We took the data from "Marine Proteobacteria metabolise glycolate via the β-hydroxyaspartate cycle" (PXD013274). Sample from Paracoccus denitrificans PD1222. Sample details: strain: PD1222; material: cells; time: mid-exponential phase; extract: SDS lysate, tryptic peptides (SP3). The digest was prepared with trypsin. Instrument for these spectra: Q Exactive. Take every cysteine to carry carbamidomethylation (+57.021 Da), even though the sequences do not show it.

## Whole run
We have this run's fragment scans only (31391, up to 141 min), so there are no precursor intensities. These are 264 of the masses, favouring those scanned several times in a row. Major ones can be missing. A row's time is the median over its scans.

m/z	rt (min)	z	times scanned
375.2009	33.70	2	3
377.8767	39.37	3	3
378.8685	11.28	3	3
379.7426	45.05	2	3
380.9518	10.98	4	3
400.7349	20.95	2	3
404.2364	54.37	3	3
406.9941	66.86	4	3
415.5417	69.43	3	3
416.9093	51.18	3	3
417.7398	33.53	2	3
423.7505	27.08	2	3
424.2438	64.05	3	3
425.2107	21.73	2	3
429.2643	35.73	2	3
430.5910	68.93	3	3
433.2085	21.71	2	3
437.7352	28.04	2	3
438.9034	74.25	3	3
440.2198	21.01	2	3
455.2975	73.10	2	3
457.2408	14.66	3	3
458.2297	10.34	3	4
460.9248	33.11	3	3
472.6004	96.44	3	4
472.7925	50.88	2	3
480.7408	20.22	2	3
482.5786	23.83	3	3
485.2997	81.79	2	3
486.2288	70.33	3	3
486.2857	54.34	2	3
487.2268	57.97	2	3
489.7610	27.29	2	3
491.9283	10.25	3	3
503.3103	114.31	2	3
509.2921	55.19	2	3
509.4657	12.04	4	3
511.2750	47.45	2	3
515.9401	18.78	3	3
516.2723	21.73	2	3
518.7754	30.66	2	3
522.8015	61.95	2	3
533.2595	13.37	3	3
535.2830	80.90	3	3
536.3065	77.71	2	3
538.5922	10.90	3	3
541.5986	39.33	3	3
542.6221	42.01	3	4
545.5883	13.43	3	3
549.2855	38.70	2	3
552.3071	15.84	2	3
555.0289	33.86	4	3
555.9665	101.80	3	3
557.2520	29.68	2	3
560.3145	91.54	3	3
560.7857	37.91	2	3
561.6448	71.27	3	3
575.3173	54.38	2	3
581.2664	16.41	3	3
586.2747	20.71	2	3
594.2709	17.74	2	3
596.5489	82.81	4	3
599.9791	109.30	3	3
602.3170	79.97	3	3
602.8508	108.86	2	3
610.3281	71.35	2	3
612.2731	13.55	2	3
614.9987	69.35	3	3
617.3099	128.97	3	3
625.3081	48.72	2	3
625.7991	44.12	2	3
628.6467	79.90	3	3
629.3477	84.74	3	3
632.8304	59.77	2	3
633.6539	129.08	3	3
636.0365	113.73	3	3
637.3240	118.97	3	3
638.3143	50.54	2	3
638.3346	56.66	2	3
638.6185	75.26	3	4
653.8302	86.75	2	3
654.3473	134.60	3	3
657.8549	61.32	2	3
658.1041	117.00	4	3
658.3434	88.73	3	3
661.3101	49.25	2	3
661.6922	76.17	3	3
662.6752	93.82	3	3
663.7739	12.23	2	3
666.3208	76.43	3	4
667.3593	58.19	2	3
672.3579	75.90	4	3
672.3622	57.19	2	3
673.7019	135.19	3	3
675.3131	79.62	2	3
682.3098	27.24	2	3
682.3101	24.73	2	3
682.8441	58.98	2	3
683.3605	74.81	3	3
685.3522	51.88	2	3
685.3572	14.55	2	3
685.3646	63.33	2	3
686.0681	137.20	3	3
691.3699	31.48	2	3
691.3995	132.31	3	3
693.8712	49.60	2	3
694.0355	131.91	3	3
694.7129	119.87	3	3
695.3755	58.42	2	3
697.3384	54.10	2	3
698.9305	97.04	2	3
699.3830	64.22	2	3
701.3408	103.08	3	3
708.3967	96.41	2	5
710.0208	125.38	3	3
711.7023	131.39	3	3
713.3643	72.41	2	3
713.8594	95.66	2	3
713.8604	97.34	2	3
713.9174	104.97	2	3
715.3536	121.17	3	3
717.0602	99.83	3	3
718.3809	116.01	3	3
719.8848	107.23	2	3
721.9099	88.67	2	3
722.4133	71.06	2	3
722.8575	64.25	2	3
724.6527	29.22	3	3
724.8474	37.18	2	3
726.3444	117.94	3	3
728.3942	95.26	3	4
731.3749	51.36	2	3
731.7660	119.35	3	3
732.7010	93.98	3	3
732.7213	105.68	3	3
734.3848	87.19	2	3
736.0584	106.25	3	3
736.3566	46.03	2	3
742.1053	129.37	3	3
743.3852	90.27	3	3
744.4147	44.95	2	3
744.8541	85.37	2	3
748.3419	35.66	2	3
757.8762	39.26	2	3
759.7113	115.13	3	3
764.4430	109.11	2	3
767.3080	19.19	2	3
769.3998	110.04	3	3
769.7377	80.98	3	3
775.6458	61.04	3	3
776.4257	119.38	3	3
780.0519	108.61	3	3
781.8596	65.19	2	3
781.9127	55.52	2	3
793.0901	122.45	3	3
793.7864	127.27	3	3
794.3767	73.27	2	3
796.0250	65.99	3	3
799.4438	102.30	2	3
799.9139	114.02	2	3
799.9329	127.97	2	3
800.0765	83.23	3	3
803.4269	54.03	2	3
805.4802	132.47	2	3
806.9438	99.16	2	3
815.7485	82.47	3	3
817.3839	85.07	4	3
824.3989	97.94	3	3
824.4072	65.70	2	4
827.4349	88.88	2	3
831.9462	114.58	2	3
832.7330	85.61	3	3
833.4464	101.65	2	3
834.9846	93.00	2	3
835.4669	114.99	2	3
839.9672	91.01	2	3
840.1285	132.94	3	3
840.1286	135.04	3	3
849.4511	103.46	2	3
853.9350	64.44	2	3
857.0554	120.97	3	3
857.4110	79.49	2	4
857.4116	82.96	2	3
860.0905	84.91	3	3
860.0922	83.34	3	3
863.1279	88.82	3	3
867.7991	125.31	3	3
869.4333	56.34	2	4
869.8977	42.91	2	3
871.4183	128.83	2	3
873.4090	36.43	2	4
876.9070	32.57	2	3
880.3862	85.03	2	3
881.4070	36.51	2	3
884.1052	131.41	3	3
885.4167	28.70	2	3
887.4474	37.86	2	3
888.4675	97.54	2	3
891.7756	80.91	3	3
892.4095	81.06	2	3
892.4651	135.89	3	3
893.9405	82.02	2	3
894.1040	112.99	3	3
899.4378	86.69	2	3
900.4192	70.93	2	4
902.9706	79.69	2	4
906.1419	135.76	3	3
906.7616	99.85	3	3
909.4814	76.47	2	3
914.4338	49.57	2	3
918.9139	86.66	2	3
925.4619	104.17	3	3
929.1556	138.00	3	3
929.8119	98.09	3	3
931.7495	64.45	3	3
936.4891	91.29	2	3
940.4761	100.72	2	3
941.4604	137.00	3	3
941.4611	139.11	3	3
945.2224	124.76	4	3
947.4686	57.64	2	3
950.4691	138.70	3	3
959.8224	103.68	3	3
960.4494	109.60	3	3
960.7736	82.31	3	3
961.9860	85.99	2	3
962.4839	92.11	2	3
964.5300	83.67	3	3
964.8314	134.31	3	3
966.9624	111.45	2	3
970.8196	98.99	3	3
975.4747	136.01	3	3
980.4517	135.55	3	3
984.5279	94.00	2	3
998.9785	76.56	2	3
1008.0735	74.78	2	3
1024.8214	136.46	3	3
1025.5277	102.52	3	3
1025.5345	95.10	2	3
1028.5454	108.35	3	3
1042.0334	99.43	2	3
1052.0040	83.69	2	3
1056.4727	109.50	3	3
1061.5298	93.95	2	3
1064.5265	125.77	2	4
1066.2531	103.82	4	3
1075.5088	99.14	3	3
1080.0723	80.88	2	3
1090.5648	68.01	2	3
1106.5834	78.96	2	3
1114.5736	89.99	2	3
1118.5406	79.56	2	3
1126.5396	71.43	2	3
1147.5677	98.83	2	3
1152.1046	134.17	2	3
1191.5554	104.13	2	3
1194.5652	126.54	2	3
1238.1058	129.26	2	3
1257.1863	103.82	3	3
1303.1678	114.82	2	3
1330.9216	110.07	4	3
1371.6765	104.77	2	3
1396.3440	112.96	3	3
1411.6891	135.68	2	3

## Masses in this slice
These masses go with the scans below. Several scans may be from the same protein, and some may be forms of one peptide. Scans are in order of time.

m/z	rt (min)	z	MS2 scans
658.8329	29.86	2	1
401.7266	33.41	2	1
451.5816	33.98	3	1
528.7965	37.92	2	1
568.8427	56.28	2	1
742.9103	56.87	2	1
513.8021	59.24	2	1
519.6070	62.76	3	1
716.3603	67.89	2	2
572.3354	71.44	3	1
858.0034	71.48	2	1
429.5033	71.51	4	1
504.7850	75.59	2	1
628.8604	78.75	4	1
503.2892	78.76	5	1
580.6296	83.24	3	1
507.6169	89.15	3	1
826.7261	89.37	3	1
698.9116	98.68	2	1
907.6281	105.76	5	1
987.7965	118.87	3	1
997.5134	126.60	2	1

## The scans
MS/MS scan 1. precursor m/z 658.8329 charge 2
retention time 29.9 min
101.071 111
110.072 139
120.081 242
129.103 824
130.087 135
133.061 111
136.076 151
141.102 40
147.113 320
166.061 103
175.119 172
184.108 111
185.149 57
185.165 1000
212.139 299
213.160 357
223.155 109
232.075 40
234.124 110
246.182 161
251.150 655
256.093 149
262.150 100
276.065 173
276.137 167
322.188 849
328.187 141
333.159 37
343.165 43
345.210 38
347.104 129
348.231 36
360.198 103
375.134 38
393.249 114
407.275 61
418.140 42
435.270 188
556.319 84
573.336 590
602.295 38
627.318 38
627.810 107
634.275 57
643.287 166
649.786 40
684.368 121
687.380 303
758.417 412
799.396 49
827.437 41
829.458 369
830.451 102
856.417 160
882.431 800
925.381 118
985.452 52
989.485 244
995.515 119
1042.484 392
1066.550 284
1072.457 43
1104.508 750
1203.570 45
Peptide: IVDCAANPTLSR [0.99]
Interpreted peaks:
175.119: y1
185.165: a2
213.160: b2
262.150: y2
328.187: b3
347.104: int DCA
375.134: int VDC
418.140: int DCAA
573.336: y5
602.295: y11²⁺
687.380: y6
758.417: y7
829.458: y8
989.485: y9
1104.508: y10
1203.570: y11
Probable second peptide in the scan: LHALPSPAPEER (2+), giving b2 251.150, b3 322.188, b4 435.270, y8 882.431, y9 995.515, y10 1066.550

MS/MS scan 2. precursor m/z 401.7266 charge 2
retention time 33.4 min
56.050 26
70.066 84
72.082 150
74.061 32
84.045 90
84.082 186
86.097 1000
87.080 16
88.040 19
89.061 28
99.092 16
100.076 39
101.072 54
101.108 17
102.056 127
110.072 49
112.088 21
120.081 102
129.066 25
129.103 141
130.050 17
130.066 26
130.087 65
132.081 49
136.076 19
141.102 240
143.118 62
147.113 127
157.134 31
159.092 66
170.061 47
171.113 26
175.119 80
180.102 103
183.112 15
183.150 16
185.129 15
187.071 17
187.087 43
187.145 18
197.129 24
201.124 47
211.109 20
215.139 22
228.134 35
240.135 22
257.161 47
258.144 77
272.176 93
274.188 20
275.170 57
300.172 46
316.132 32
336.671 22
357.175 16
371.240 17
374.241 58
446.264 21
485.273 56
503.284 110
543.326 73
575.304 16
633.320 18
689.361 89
Peptide: unassigned

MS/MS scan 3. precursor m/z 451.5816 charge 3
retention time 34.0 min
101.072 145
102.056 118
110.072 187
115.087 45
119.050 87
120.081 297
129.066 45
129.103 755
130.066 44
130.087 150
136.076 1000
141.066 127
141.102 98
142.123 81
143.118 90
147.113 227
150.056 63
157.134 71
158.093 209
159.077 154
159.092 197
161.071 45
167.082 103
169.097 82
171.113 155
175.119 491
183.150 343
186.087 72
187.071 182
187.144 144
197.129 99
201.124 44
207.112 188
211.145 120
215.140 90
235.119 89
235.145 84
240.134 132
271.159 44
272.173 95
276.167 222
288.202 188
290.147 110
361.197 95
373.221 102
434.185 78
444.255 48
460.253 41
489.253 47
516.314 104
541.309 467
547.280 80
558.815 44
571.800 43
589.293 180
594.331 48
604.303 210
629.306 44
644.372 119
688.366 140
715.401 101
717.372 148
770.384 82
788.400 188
Peptide: PLWSAEKPAPTR [0.80]
Interpreted peaks:
102.056: immonium E
158.093: y1-NH3
159.092: immonium W
175.119: y1
183.150: a2
211.145: b2
271.159: y5²⁺
276.167: y2
373.221: y3
444.255: y4
541.309: y5
571.800: y10²⁺

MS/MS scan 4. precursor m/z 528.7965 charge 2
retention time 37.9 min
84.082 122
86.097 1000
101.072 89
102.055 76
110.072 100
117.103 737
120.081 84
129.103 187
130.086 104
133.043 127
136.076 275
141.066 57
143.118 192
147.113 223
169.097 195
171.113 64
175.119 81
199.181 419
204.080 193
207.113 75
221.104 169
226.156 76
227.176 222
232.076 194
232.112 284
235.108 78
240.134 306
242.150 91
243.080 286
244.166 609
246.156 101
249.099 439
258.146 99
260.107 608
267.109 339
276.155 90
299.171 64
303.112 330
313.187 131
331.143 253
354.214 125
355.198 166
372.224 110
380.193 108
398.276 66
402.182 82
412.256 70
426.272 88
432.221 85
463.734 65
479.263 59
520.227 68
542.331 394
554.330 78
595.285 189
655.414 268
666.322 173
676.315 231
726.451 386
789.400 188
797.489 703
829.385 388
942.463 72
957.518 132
Peptide: VCAALGIQPK [0.99]
Interpreted peaks:
84.082: immonium K-NH3
86.097: immonium L/I
101.072: immonium Q
129.103: y1-H2O
130.086: y1-NH3
133.043: immonium C(cam)
147.113: y1
226.156: y2-H2O
232.112: a2
242.150: int ALG
244.166: y2
260.107: b2
299.171: int GIQ
303.112: int CAA
313.187: int AALG
331.143: b3
354.214: y3-H2O
355.198: y3-NH3
372.224: y3
402.182: b4
412.256: int LGIQ
479.263: y9²⁺
542.331: y5
655.414: y6
726.451: y7
797.489: y8
957.518: y9

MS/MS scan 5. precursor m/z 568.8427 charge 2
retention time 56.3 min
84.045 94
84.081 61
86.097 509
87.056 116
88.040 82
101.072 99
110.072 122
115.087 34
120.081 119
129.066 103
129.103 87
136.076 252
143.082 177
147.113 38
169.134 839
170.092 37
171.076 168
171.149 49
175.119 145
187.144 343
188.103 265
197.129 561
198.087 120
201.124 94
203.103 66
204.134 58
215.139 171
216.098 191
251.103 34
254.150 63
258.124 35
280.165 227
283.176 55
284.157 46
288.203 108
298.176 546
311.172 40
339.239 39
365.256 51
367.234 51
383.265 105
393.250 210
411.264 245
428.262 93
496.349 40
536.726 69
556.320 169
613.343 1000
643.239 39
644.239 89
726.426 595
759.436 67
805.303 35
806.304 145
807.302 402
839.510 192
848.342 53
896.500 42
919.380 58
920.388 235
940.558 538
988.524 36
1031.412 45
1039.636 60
Peptide: PVTLIGGAPVGR [0.99]
Interpreted peaks:
86.097: immonium L/I
101.072: int GA-CO
129.066: int GA
169.134: a2
175.119: y1
187.144: int TL-CO
197.129: b2
201.124: int VT
215.139: int TL
254.150: int PVG
280.165: b3-H2O
298.176: b3
383.265: a4
393.250: b4-H2O
411.264: b4
428.262: y4
556.320: y6
613.343: y7
726.426: y8
839.510: y9
940.558: y10
1039.636: y11

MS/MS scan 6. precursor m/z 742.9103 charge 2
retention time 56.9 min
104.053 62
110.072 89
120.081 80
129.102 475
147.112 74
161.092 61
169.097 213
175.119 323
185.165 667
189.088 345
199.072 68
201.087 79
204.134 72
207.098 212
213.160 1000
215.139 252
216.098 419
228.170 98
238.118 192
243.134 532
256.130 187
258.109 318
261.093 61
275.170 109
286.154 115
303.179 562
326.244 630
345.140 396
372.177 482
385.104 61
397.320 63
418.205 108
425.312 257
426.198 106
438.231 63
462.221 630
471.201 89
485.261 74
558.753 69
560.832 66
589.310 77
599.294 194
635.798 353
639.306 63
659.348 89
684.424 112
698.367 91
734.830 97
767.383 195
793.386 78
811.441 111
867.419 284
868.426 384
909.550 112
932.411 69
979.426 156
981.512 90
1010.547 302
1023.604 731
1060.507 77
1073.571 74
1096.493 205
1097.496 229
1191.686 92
Peptide: VLLVKPAGMNPASTS [0.99]
Interpreted peaks:
104.053: immonium M
185.165: a2
189.088: y2-H2O
207.098: y2
213.160: b2
238.118: int PAS-H2O
256.130: int PAS
326.244: b3
397.320: a4
425.312: b4
462.221: y5
471.201: int PAGMN
560.832: b11²⁺
909.550: b9
932.411: y10
1023.604: b10
1060.507: y11
1191.686: b12

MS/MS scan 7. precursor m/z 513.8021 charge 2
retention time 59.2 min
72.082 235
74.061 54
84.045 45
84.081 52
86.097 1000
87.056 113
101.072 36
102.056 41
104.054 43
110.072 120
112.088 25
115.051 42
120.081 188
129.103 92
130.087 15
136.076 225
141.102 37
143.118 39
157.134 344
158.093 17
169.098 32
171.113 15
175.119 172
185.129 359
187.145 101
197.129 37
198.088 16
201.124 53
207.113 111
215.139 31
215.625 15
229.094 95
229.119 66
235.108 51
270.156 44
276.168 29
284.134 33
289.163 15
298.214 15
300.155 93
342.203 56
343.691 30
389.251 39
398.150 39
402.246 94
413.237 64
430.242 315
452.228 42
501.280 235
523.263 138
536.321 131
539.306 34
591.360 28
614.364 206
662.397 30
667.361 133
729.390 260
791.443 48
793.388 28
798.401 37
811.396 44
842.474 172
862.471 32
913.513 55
Peptide: LALDLAPGTR [0.99]
Interpreted peaks:
74.061: immonium T
86.097: immonium L/I
112.088: immonium R-NH3
141.102: int AP-CO
157.134: a2
158.093: y1-NH3
169.098: int AP
175.119: y1
185.129: b2
201.124: int LD-CO
229.119: int LD
276.168: y2
298.214: b3
300.155: int ALD
342.203: int LDL
413.237: b4
430.242: y4
501.280: y5
614.364: y6
729.390: y7
842.474: y8
913.513: y9
Probable second peptide in the scan: GGNMMFLTR (2+), giving b2 115.051, b3 229.094, y3 389.251, y4 536.321, y5 667.361, y6 798.401

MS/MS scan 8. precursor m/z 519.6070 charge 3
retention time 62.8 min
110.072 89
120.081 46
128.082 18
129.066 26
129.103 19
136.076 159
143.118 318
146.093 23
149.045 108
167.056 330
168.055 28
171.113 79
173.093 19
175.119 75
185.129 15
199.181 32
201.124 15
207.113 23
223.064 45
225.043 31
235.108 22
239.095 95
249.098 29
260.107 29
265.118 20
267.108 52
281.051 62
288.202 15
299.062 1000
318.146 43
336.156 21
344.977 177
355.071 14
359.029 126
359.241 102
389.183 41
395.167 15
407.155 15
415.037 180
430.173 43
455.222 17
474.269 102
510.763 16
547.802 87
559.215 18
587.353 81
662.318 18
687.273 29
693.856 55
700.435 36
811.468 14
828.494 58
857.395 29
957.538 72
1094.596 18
Peptide: AVYEHEQILDALR [0.99]
Interpreted peaks:
110.072: immonium H
136.076: immonium Y
143.118: a2
171.113: b2
175.119: y1
288.202: y2
359.241: y3
395.167: int HEQ
430.173: int YEH
474.269: y4
547.802: y9²⁺
559.215: int YEHE
587.353: y5
693.856: y11²⁺
700.435: y6
811.468: y7-NH3
828.494: y7
957.538: y8
1094.596: y9

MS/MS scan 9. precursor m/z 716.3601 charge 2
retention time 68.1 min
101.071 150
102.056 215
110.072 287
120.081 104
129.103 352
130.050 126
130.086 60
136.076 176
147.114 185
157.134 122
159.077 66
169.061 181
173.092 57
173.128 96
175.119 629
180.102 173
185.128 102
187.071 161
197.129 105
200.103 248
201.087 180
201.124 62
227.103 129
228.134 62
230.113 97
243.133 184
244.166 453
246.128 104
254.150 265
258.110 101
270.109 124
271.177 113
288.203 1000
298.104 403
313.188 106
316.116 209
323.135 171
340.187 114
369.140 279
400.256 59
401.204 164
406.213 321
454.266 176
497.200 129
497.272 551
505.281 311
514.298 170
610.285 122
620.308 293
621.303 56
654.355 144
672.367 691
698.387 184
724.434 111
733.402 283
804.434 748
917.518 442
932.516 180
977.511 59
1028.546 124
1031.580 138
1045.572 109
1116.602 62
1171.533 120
Peptide: EGEAQLALDVCVK [0.99]
Interpreted peaks:
101.071: immonium Q
102.056: a1
129.103: y1-H2O
130.086: y1-NH3
147.114: y1
159.077: a2
169.061: b2-H2O
187.071: b2
258.110: int GEA
298.104: b3-H2O
313.188: int AQL
316.116: b3
369.140: b4-H2O
406.213: y3
497.200: b5-H2O
505.281: y4
610.285: b6-H2O
620.308: y5
733.402: y6
804.434: y7
917.518: y8
1028.546: y9-NH3
1045.572: y9
1116.602: y10

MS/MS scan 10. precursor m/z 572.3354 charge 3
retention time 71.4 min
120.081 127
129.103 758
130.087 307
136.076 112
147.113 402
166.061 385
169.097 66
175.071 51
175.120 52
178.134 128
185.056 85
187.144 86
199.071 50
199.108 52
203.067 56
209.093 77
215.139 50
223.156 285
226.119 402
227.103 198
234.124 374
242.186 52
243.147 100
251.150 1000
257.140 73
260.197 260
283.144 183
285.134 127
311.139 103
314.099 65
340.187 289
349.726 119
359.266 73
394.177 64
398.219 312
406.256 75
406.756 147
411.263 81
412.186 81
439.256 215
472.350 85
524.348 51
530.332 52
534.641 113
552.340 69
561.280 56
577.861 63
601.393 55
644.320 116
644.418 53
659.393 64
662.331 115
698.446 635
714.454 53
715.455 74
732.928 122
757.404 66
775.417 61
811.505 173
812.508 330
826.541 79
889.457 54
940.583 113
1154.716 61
Peptide: LHFYTLNKPELVLK [0.99]
Interpreted peaks:
120.081: immonium F
129.103: y1-H2O
130.087: y1-NH3
136.076: immonium Y
147.113: y1
187.144: int TL-CO
199.108: int PE-CO
209.093: int PE-H2O
215.139: int TL
223.156: a2
227.103: int PE
242.186: y2-H2O
243.147: int NK
251.150: b2
257.140: int HF-CO
260.197: y2
283.144: int FY-CO
285.134: int HF
311.139: int FY
340.187: int PEL
349.726: y6²⁺
359.266: y3
394.177: int FYT-H2O
398.219: b3
412.186: int FYT
439.256: int PELV
472.350: y4
534.641: y13³⁺
552.340: int PELVL
561.280: b4
577.861: y10²⁺
601.393: y5
644.320: b5-H2O
659.393: y11²⁺
662.331: b5
698.446: y6
732.928: y12²⁺
757.404: b6-H2O
775.417: b6
826.541: y7
889.457: b7
940.583: y8
1154.716: y10

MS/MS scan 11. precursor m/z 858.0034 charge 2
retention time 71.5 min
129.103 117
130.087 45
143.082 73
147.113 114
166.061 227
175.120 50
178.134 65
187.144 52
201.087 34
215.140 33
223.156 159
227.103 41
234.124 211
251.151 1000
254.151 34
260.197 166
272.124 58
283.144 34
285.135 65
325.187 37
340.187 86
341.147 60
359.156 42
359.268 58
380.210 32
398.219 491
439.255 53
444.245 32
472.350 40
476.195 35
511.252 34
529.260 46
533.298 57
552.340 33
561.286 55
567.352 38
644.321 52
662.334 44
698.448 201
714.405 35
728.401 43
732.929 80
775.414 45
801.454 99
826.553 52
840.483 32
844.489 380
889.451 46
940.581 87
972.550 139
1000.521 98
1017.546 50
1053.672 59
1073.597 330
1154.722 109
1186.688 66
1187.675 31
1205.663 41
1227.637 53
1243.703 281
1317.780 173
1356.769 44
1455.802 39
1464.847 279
Same neutral mass as scan 10, at another charge and at about the same time. The peaks in common include scan 10's y2, y3, y4, y6, y7, y8, y10 and y12²⁺.
Peptide: LHFYTLNKPELVLK [0.90]
Interpreted peaks:
129.103: y1-H2O
130.087: y1-NH3
147.113: y1
187.144: int TL-CO
215.140: int TL
223.156: a2
227.103: int PE
251.151: b2
260.197: y2
285.135: int HF
340.187: int PEL
359.268: y3
380.210: b3-H2O
398.219: b3
439.255: int PELV
472.350: y4
552.340: int PELVL
561.286: b4
644.321: b5-H2O
662.334: b5
698.448: y6
728.401: b12²⁺
732.929: y12²⁺
775.414: b6
801.454: y13²⁺
826.553: y7
889.451: b7
940.581: y8
1000.521: b8-NH3
1017.546: b8
1053.672: y9
1154.722: y10
1317.780: y11
1455.802: b12
1464.847: y12

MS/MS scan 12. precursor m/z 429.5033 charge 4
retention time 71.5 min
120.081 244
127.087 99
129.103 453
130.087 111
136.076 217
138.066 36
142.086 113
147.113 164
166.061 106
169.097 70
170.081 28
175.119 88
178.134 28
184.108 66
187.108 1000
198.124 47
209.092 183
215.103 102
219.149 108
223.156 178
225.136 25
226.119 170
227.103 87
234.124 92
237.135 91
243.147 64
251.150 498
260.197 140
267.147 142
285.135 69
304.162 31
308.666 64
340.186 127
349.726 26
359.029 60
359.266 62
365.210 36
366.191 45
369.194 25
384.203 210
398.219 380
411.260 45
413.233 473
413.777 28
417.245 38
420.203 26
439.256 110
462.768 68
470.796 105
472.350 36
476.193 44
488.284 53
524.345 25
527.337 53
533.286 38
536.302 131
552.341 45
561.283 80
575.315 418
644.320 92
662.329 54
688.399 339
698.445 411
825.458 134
The same neutral mass as scan 10, in a different charge state and at about the same time. Recurring here: scan 10's b4, b5, y1, y2, y3, y4, y6 and y6²⁺.
Peptide: LHFYTLNKPELVLK [0.99]
Interpreted peaks:
120.081: immonium F
129.103: y1-H2O
130.087: y1-NH3
136.076: immonium Y
147.113: y1
223.156: a2
251.150: b2
260.197: y2
340.186: int PEL
349.726: y6²⁺
359.266: y3
398.219: b3
413.777: y7²⁺
439.256: int PELV
470.796: y8²⁺
472.350: y4
527.337: y9²⁺
533.286: a4
552.341: int PELVL
561.283: b4
644.320: b5-H2O
662.329: b5
698.445: y6
Probable second peptide in the scan: DVFVHISALER (3+), giving y1 175.119, b2 215.103, y2 304.162, y3 417.245, y4 488.284, y5 575.315, y6 688.399, y7 825.458

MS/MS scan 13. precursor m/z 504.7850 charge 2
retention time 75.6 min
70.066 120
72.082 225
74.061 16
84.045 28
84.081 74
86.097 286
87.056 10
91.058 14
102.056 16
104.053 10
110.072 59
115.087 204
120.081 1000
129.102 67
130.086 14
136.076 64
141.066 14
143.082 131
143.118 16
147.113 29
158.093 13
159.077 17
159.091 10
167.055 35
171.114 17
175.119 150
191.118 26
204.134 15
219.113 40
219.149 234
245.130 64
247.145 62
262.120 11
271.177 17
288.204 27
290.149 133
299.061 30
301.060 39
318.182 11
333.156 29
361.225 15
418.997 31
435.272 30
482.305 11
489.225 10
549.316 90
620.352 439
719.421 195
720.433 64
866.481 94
Peptide: AAFVANFIR [0.99]
Interpreted peaks:
72.082: immonium V
86.097: immonium L/I
87.056: immonium N
115.087: a2
120.081: immonium F
143.082: b2
143.118: int VA-CO
158.093: y1-NH3
171.114: int VA
175.119: y1
191.118: int AF-CO
219.113: int AF
219.149: int FV-CO
247.145: int FV
262.120: int NF
271.177: y2-NH3
288.204: y2
290.149: b3
318.182: int AFV
333.156: int ANF
435.272: y3
549.316: y4
620.352: y5
719.421: y6
866.481: y7

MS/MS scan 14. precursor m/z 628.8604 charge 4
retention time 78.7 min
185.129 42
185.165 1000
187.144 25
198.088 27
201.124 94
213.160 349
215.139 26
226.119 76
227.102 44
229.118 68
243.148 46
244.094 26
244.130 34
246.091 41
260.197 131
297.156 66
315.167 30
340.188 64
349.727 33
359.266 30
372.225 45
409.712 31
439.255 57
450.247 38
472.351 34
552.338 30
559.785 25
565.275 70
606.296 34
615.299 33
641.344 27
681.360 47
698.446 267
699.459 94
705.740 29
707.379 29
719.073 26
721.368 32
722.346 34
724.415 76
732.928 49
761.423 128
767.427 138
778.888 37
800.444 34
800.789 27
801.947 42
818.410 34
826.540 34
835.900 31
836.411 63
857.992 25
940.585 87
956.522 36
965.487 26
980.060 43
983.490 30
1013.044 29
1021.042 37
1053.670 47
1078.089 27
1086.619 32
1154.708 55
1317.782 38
Compared with scan 11, the neutral mass is about 797.42 Da heavier. The peaks in common include scan 11's y4, y6, y7, y8, y9, y10, y11 and y12²⁺.
Peptide: LVEGGVDKLHFYTLNKPELVLK [0.99]
Interpreted peaks:
185.165: a2
187.144: int TL-CO
201.124: int VE-CO
213.160: b2
215.139: int TL
227.102: int PE
229.118: int VE
243.148: int NK
244.094: int EGG
244.130: int DK
260.197: y2
340.188: int PEL
349.727: y6²⁺
359.266: y3
439.255: int PELV
472.351: y4
552.338: int PELVL
698.446: y6
724.415: y19³⁺
732.928: y12²⁺
767.427: y20³⁺
800.444: y21³⁺
826.540: y7
857.992: y14²⁺
940.585: y8
956.522: b17²⁺
1021.042: b18²⁺
1053.670: y9
1154.708: y10
1317.782: y11

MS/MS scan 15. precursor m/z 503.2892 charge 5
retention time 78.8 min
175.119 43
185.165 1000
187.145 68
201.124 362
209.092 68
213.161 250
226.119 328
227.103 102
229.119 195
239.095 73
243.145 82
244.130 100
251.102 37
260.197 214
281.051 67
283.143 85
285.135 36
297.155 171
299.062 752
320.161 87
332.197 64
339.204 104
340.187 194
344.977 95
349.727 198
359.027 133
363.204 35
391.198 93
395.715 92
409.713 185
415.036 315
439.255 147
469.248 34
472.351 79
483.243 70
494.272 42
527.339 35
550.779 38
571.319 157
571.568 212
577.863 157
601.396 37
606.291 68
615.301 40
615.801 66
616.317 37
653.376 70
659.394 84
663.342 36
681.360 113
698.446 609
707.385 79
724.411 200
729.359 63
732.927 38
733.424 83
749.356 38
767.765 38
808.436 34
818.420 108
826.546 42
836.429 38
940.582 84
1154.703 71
The same neutral mass as scan 14, in a different charge state and at about the same time. Recurring here: that scan's y4, y6, y6²⁺, y7, y8, y10, y12²⁺ and y19³⁺.
Peptide: LVEGGVDKLHFYTLNKPELVLK [0.99]
Interpreted peaks:
185.165: a2
213.161: b2
260.197: y2
340.187: int PEL
349.727: y6²⁺
439.255: int PELV
472.351: y4
494.272: int DKLH
527.339: y9²⁺
577.863: y10²⁺
601.396: y5
653.376: y16³⁺
659.394: y11²⁺
698.446: y6
724.411: y19³⁺
732.927: y12²⁺
826.546: y7
940.582: y8
1154.703: y10

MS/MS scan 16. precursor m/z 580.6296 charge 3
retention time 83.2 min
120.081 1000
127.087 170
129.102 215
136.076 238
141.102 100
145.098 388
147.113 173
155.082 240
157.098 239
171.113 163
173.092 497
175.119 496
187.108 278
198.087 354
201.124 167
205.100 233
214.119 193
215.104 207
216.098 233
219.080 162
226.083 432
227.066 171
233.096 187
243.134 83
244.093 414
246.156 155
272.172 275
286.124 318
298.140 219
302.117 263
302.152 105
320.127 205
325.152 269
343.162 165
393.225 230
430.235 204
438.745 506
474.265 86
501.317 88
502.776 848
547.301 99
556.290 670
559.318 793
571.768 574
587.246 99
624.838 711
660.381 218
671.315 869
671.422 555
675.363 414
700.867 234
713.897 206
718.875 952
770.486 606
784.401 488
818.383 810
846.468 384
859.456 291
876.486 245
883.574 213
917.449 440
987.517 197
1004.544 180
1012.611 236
Peptide: ATMSTMLGAPGFFRPR [0.99]
Interpreted peaks:
120.081: immonium F
145.098: a2
155.082: b2-H2O
171.113: int LG
173.092: b2
175.119: y1
205.100: int TM-CO
219.080: int MS
233.096: int TM
272.172: y2
286.124: b3-H2O
302.117: int TMS-H2O
302.152: int MLG
320.127: int TMS
430.235: y7-NH3²⁺
438.745: y7²⁺
474.265: y8²⁺
502.776: y9²⁺
559.318: y10²⁺
624.838: y11²⁺
675.363: y12²⁺
718.875: y13²⁺
784.401: y14²⁺
859.456: y7-NH3
876.486: y7
987.517: y9-NH3
1004.544: y9
Probable second peptide in the scan: QDVFDYFAR (2+), giving b2 244.093, y2 246.156, b3 343.162, y3 393.225, y4 556.290, y5 671.315, y6 818.383, y7 917.449

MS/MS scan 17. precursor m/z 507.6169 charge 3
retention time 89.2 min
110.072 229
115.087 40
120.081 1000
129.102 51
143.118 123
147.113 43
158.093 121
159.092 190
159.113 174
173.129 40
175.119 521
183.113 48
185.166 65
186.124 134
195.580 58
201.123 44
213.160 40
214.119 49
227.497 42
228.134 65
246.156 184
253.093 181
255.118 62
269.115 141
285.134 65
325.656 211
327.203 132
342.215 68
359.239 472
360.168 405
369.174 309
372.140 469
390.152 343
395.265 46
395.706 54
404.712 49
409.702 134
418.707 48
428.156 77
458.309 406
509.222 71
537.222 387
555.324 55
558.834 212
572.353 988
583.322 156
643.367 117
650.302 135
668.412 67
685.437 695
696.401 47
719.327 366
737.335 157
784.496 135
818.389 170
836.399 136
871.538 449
Peptide: HDHFLSVLNVLAR [0.99]
Interpreted peaks:
110.072: immonium H
120.081: immonium F
158.093: y1-NH3
173.129: int LS-CO
175.119: y1
183.113: int LS-H2O
185.166: int VL-CO
186.124: int NV-CO
195.580: b3²⁺
201.123: int LS
213.160: int VL
214.119: int NV
228.134: int LN
246.156: y2
253.093: b2
269.115: b4²⁺
285.134: int HF
325.656: b5²⁺
327.203: int VLN
342.215: y3-NH3
359.239: y3
360.168: b6-H2O²⁺
369.174: b6²⁺
372.140: b3-H2O
390.152: b3
409.702: b7-H2O²⁺
418.707: b7²⁺
458.309: y4
509.222: a4
537.222: b4
555.324: y5-NH3
572.353: y5
650.302: b5
668.412: y6-NH3
685.437: y6
719.327: b6-H2O
737.335: b6
818.389: b7-H2O
836.399: b7
871.538: y8

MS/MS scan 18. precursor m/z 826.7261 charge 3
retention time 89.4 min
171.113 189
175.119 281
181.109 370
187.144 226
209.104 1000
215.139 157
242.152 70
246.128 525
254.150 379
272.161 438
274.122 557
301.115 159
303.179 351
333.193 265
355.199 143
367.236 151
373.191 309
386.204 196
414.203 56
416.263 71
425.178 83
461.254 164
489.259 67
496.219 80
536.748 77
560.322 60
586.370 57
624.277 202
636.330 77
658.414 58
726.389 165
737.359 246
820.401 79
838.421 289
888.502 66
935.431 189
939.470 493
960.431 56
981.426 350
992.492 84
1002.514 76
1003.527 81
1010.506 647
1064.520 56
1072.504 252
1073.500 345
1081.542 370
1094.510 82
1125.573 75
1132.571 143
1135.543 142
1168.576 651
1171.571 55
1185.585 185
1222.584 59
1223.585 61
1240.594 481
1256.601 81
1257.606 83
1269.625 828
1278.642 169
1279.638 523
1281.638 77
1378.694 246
Peptide: HATDAQIDEIQALHDEMVGAWK [0.99]
Interpreted peaks:
181.109: a2
209.104: b2
333.193: y2
425.178: b4
461.254: y4
496.219: b5
536.748: y9²⁺
560.322: y5
624.277: b6
737.359: b7
820.401: y7
935.431: y8
981.426: b9
1072.504: y9
1073.500: b20²⁺
1094.510: b10
1135.543: y20²⁺
1185.585: y10
1222.584: b11
1223.585: b11 iso1
1256.601: y11
1257.606: y11 iso1
Probable second peptide in the scan: GITITSAATTTFWQR (2+), giving b2 171.113, y1 175.119, b3 272.161, y2 303.179, y3 489.259, y4 636.330, y6 838.421, y7 939.470, y8 1010.506, y9 1081.542, y10 1168.576, y11 1269.625

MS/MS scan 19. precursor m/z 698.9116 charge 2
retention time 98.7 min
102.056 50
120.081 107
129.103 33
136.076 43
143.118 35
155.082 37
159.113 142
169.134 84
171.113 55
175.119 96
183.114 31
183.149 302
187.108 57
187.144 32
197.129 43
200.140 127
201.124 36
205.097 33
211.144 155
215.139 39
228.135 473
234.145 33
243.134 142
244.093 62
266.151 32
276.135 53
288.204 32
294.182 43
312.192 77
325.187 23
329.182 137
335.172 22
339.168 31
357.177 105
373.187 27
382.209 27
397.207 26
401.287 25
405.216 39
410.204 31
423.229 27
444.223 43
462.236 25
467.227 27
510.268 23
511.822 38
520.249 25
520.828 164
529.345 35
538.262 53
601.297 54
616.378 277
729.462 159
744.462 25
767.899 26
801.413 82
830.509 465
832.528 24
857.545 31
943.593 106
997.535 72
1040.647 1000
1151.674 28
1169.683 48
Peptide: GGLEPITISQIIR [0.99]
Interpreted peaks:
102.056: immonium E
143.118: int GL-CO
171.113: int GL
175.119: y1
183.114: int IS-H2O
183.149: int PI-CO
187.144: int IT-CO
197.129: int IT-H2O
200.140: a3
201.124: int IS
211.144: int PI
215.139: int IT
228.135: b3
243.134: int LE
288.204: y2
294.182: int PIT-H2O
312.192: int PIT
329.182: a4
339.168: b4-H2O
357.177: b4
401.287: y3
511.822: y9-H2O²⁺
520.828: y9²⁺
529.345: y4
616.378: y5
729.462: y6
830.509: y7
943.593: y8
1040.647: y9
1151.674: y10-H2O
1169.683: y10
Probable second peptide in the scan: SVFGAVPGPTGGAPVSIGFYSK (3+), giving b2 187.108, y2 234.145, y3 397.207, b5 462.236, y5 601.297, y7 801.413, y9 997.535

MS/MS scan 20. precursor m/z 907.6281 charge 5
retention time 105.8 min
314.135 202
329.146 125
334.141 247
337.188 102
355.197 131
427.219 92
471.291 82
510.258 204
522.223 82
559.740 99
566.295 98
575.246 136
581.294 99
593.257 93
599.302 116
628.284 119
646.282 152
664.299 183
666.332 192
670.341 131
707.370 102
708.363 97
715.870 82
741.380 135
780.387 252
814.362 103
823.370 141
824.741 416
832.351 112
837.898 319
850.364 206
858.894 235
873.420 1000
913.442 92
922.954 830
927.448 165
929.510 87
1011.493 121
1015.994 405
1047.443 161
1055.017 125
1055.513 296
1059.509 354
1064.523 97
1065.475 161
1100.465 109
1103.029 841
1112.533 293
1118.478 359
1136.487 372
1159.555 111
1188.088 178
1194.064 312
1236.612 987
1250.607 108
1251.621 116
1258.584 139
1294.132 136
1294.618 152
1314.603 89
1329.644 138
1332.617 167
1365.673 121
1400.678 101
Peptide: GDPDLAMLIESGPAHPVSLM[Oxidation]HLIYRHADYESASKDYEFSR [0.30]; else GDPDLAM[Oxidation]LIESGPAHPVSLMHLIYRHADYESASKDYEFSR [0.25]
The site of the modification is ambiguous.
Interpreted peaks, assuming the first:
1055.513: b10
1112.533: y28³⁺
1365.673: b25²⁺

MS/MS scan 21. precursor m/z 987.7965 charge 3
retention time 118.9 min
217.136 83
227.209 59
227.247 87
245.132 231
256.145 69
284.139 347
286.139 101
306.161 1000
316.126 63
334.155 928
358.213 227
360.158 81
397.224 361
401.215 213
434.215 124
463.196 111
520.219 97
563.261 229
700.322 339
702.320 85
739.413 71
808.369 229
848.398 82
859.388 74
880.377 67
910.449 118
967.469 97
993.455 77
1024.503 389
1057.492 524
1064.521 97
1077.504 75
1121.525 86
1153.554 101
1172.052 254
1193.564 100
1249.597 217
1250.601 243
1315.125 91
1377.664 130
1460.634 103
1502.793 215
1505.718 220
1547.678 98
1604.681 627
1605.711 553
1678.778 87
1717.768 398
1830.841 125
Peptide: FWEGVTGAPWLLGSCFEGGPIHEQMR [0.99]
Interpreted peaks:
256.145: int PW-CO
284.139: int PW
286.139: int EGV
306.161: y2
316.126: int WE
334.155: b2
397.224: int PWL
434.215: y3
463.196: b3
520.219: b4
563.261: y4
700.322: y5
702.320: b6-H2O
848.398: b8
859.388: y15²⁺
910.449: y7
967.469: y8
1024.503: y9
1057.492: y18²⁺
1121.525: y20²⁺
1153.554: y10
1172.052: y21²⁺
1460.634: y12
1547.678: y13
1604.681: y14
1717.768: y15
1830.841: y16

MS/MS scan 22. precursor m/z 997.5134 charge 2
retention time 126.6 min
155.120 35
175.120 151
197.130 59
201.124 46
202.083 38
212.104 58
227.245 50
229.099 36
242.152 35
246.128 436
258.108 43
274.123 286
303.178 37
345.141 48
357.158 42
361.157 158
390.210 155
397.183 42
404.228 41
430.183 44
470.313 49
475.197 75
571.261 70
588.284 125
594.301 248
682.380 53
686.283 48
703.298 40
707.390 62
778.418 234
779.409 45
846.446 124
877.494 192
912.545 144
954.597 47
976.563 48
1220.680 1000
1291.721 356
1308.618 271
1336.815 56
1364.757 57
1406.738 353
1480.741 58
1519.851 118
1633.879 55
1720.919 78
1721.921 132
Peptide: CLSNLDAPFVVALGFSGAR [0.99]
Interpreted peaks:
175.120: y1
201.124: int LS
202.083: int SN
242.152: int ALG
246.128: a2
274.123: b2
303.178: y3
361.157: b3
390.210: y4
475.197: b4
571.261: b5-NH3
588.284: b5
594.301: y6
686.283: b6-NH3
707.390: y7
778.418: y8
877.494: y9
976.563: y10
1220.680: y12
1291.721: y13
1406.738: y14
1519.851: y15
1633.879: y16
1720.919: y17
1721.921: y17 iso1

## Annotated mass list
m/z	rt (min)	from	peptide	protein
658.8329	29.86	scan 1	IVDCAANPTLSR	Transcriptional regulator, GntR family (A1B7G8)
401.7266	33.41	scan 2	no label	-
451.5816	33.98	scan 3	PLWSAEKPAPTR (uncertain)	-
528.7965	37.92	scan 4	VCAALGIQPK	Methylenetetrahydrofolate reductase (A1B4G6)
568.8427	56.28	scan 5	PVTLIGGAPVGR	Thiamine diphosphokinase (A1AZM3)
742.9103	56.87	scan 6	VLLVKPAGMNPASTS	Uncharacterized protein (A1B1D0)
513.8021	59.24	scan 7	LALDLAPGTR	Thiamine diphosphokinase (A1AZM3)
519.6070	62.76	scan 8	AVYEHEQILDALR	Transcriptional regulator, GntR family (A1B7G8)
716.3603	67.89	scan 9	EGEAQLALDVCVK	Methylenetetrahydrofolate reductase (A1B4G6)
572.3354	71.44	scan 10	LHFYTLNKPELVLK	Methylenetetrahydrofolate reductase (A1B4G6)
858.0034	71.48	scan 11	LHFYTLNKPELVLK	Methylenetetrahydrofolate reductase (A1B4G6)
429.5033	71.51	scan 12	LHFYTLNKPELVLK	Methylenetetrahydrofolate reductase (A1B4G6)
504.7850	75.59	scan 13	AAFVANFIR	Transcriptional regulator, GntR family (A1B7G8)
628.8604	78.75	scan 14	LVEGGVDKLHFYTLNKPELVLK	Methylenetetrahydrofolate reductase (A1B4G6)
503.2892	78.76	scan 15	LVEGGVDKLHFYTLNKPELVLK	Methylenetetrahydrofolate reductase (A1B4G6)
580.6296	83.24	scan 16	ATMSTMLGAPGFFRPR	Patatin (A1AZY9)
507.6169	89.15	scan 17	HDHFLSVLNVLAR	Thiamine diphosphokinase (A1AZM3)
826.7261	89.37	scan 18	HATDAQIDEIQALHDEMVGAWK	Transcriptional regulator, GntR family (A1B7G8)
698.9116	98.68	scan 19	GGLEPITISQIIR	Uncharacterized protein (A1B1D0)
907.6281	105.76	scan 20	GDPDLAMLIESGPAHPVSLM[Oxidation]HLIYRHADYESASKDYEFSR (only a guess)	Patatin (A1AZY9), if the peptide is right
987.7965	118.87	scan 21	FWEGVTGAPWLLGSCFEGGPIHEQMR	Patatin (A1AZY9)
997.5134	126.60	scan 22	CLSNLDAPFVVALGFSGAR	Thiamine diphosphokinase (A1AZM3)

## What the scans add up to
- Scans 1, 8, 13 and 18: 4 peptides of Transcriptional regulator, GntR family (Pden_3389, A1B7G8). These scans cover residues 13-21, 103-124, 142-153 and 179-191 of its 223 residues.
- Scans 4, 9, 10, 11, 12, 14 and 15: 4 peptides of Methylenetetrahydrofolate reductase (Pden_2319, A1B4G6). These scans cover residues 232-244 and 249-280 of its 287 residues.
- Scans 5, 7, 17 and 22: 4 peptides of Thiamine diphosphokinase (Pden_0605, A1AZM3). These scans cover residues 6-17, 84-115 and 137-146 of its 211 residues.
- Scans 6 and 19: 2 peptides of Uncharacterized protein (Pden_1219, A1B1D0). These scans cover residues 128-140 and 209-223 of its 223 residues.
- Scans 16 and 21: 2 peptides of Patatin (Pden_0721, A1AZY9). These scans cover residues 71-96 and 104-119 of its 384 residues. Scan 20 may belong here too.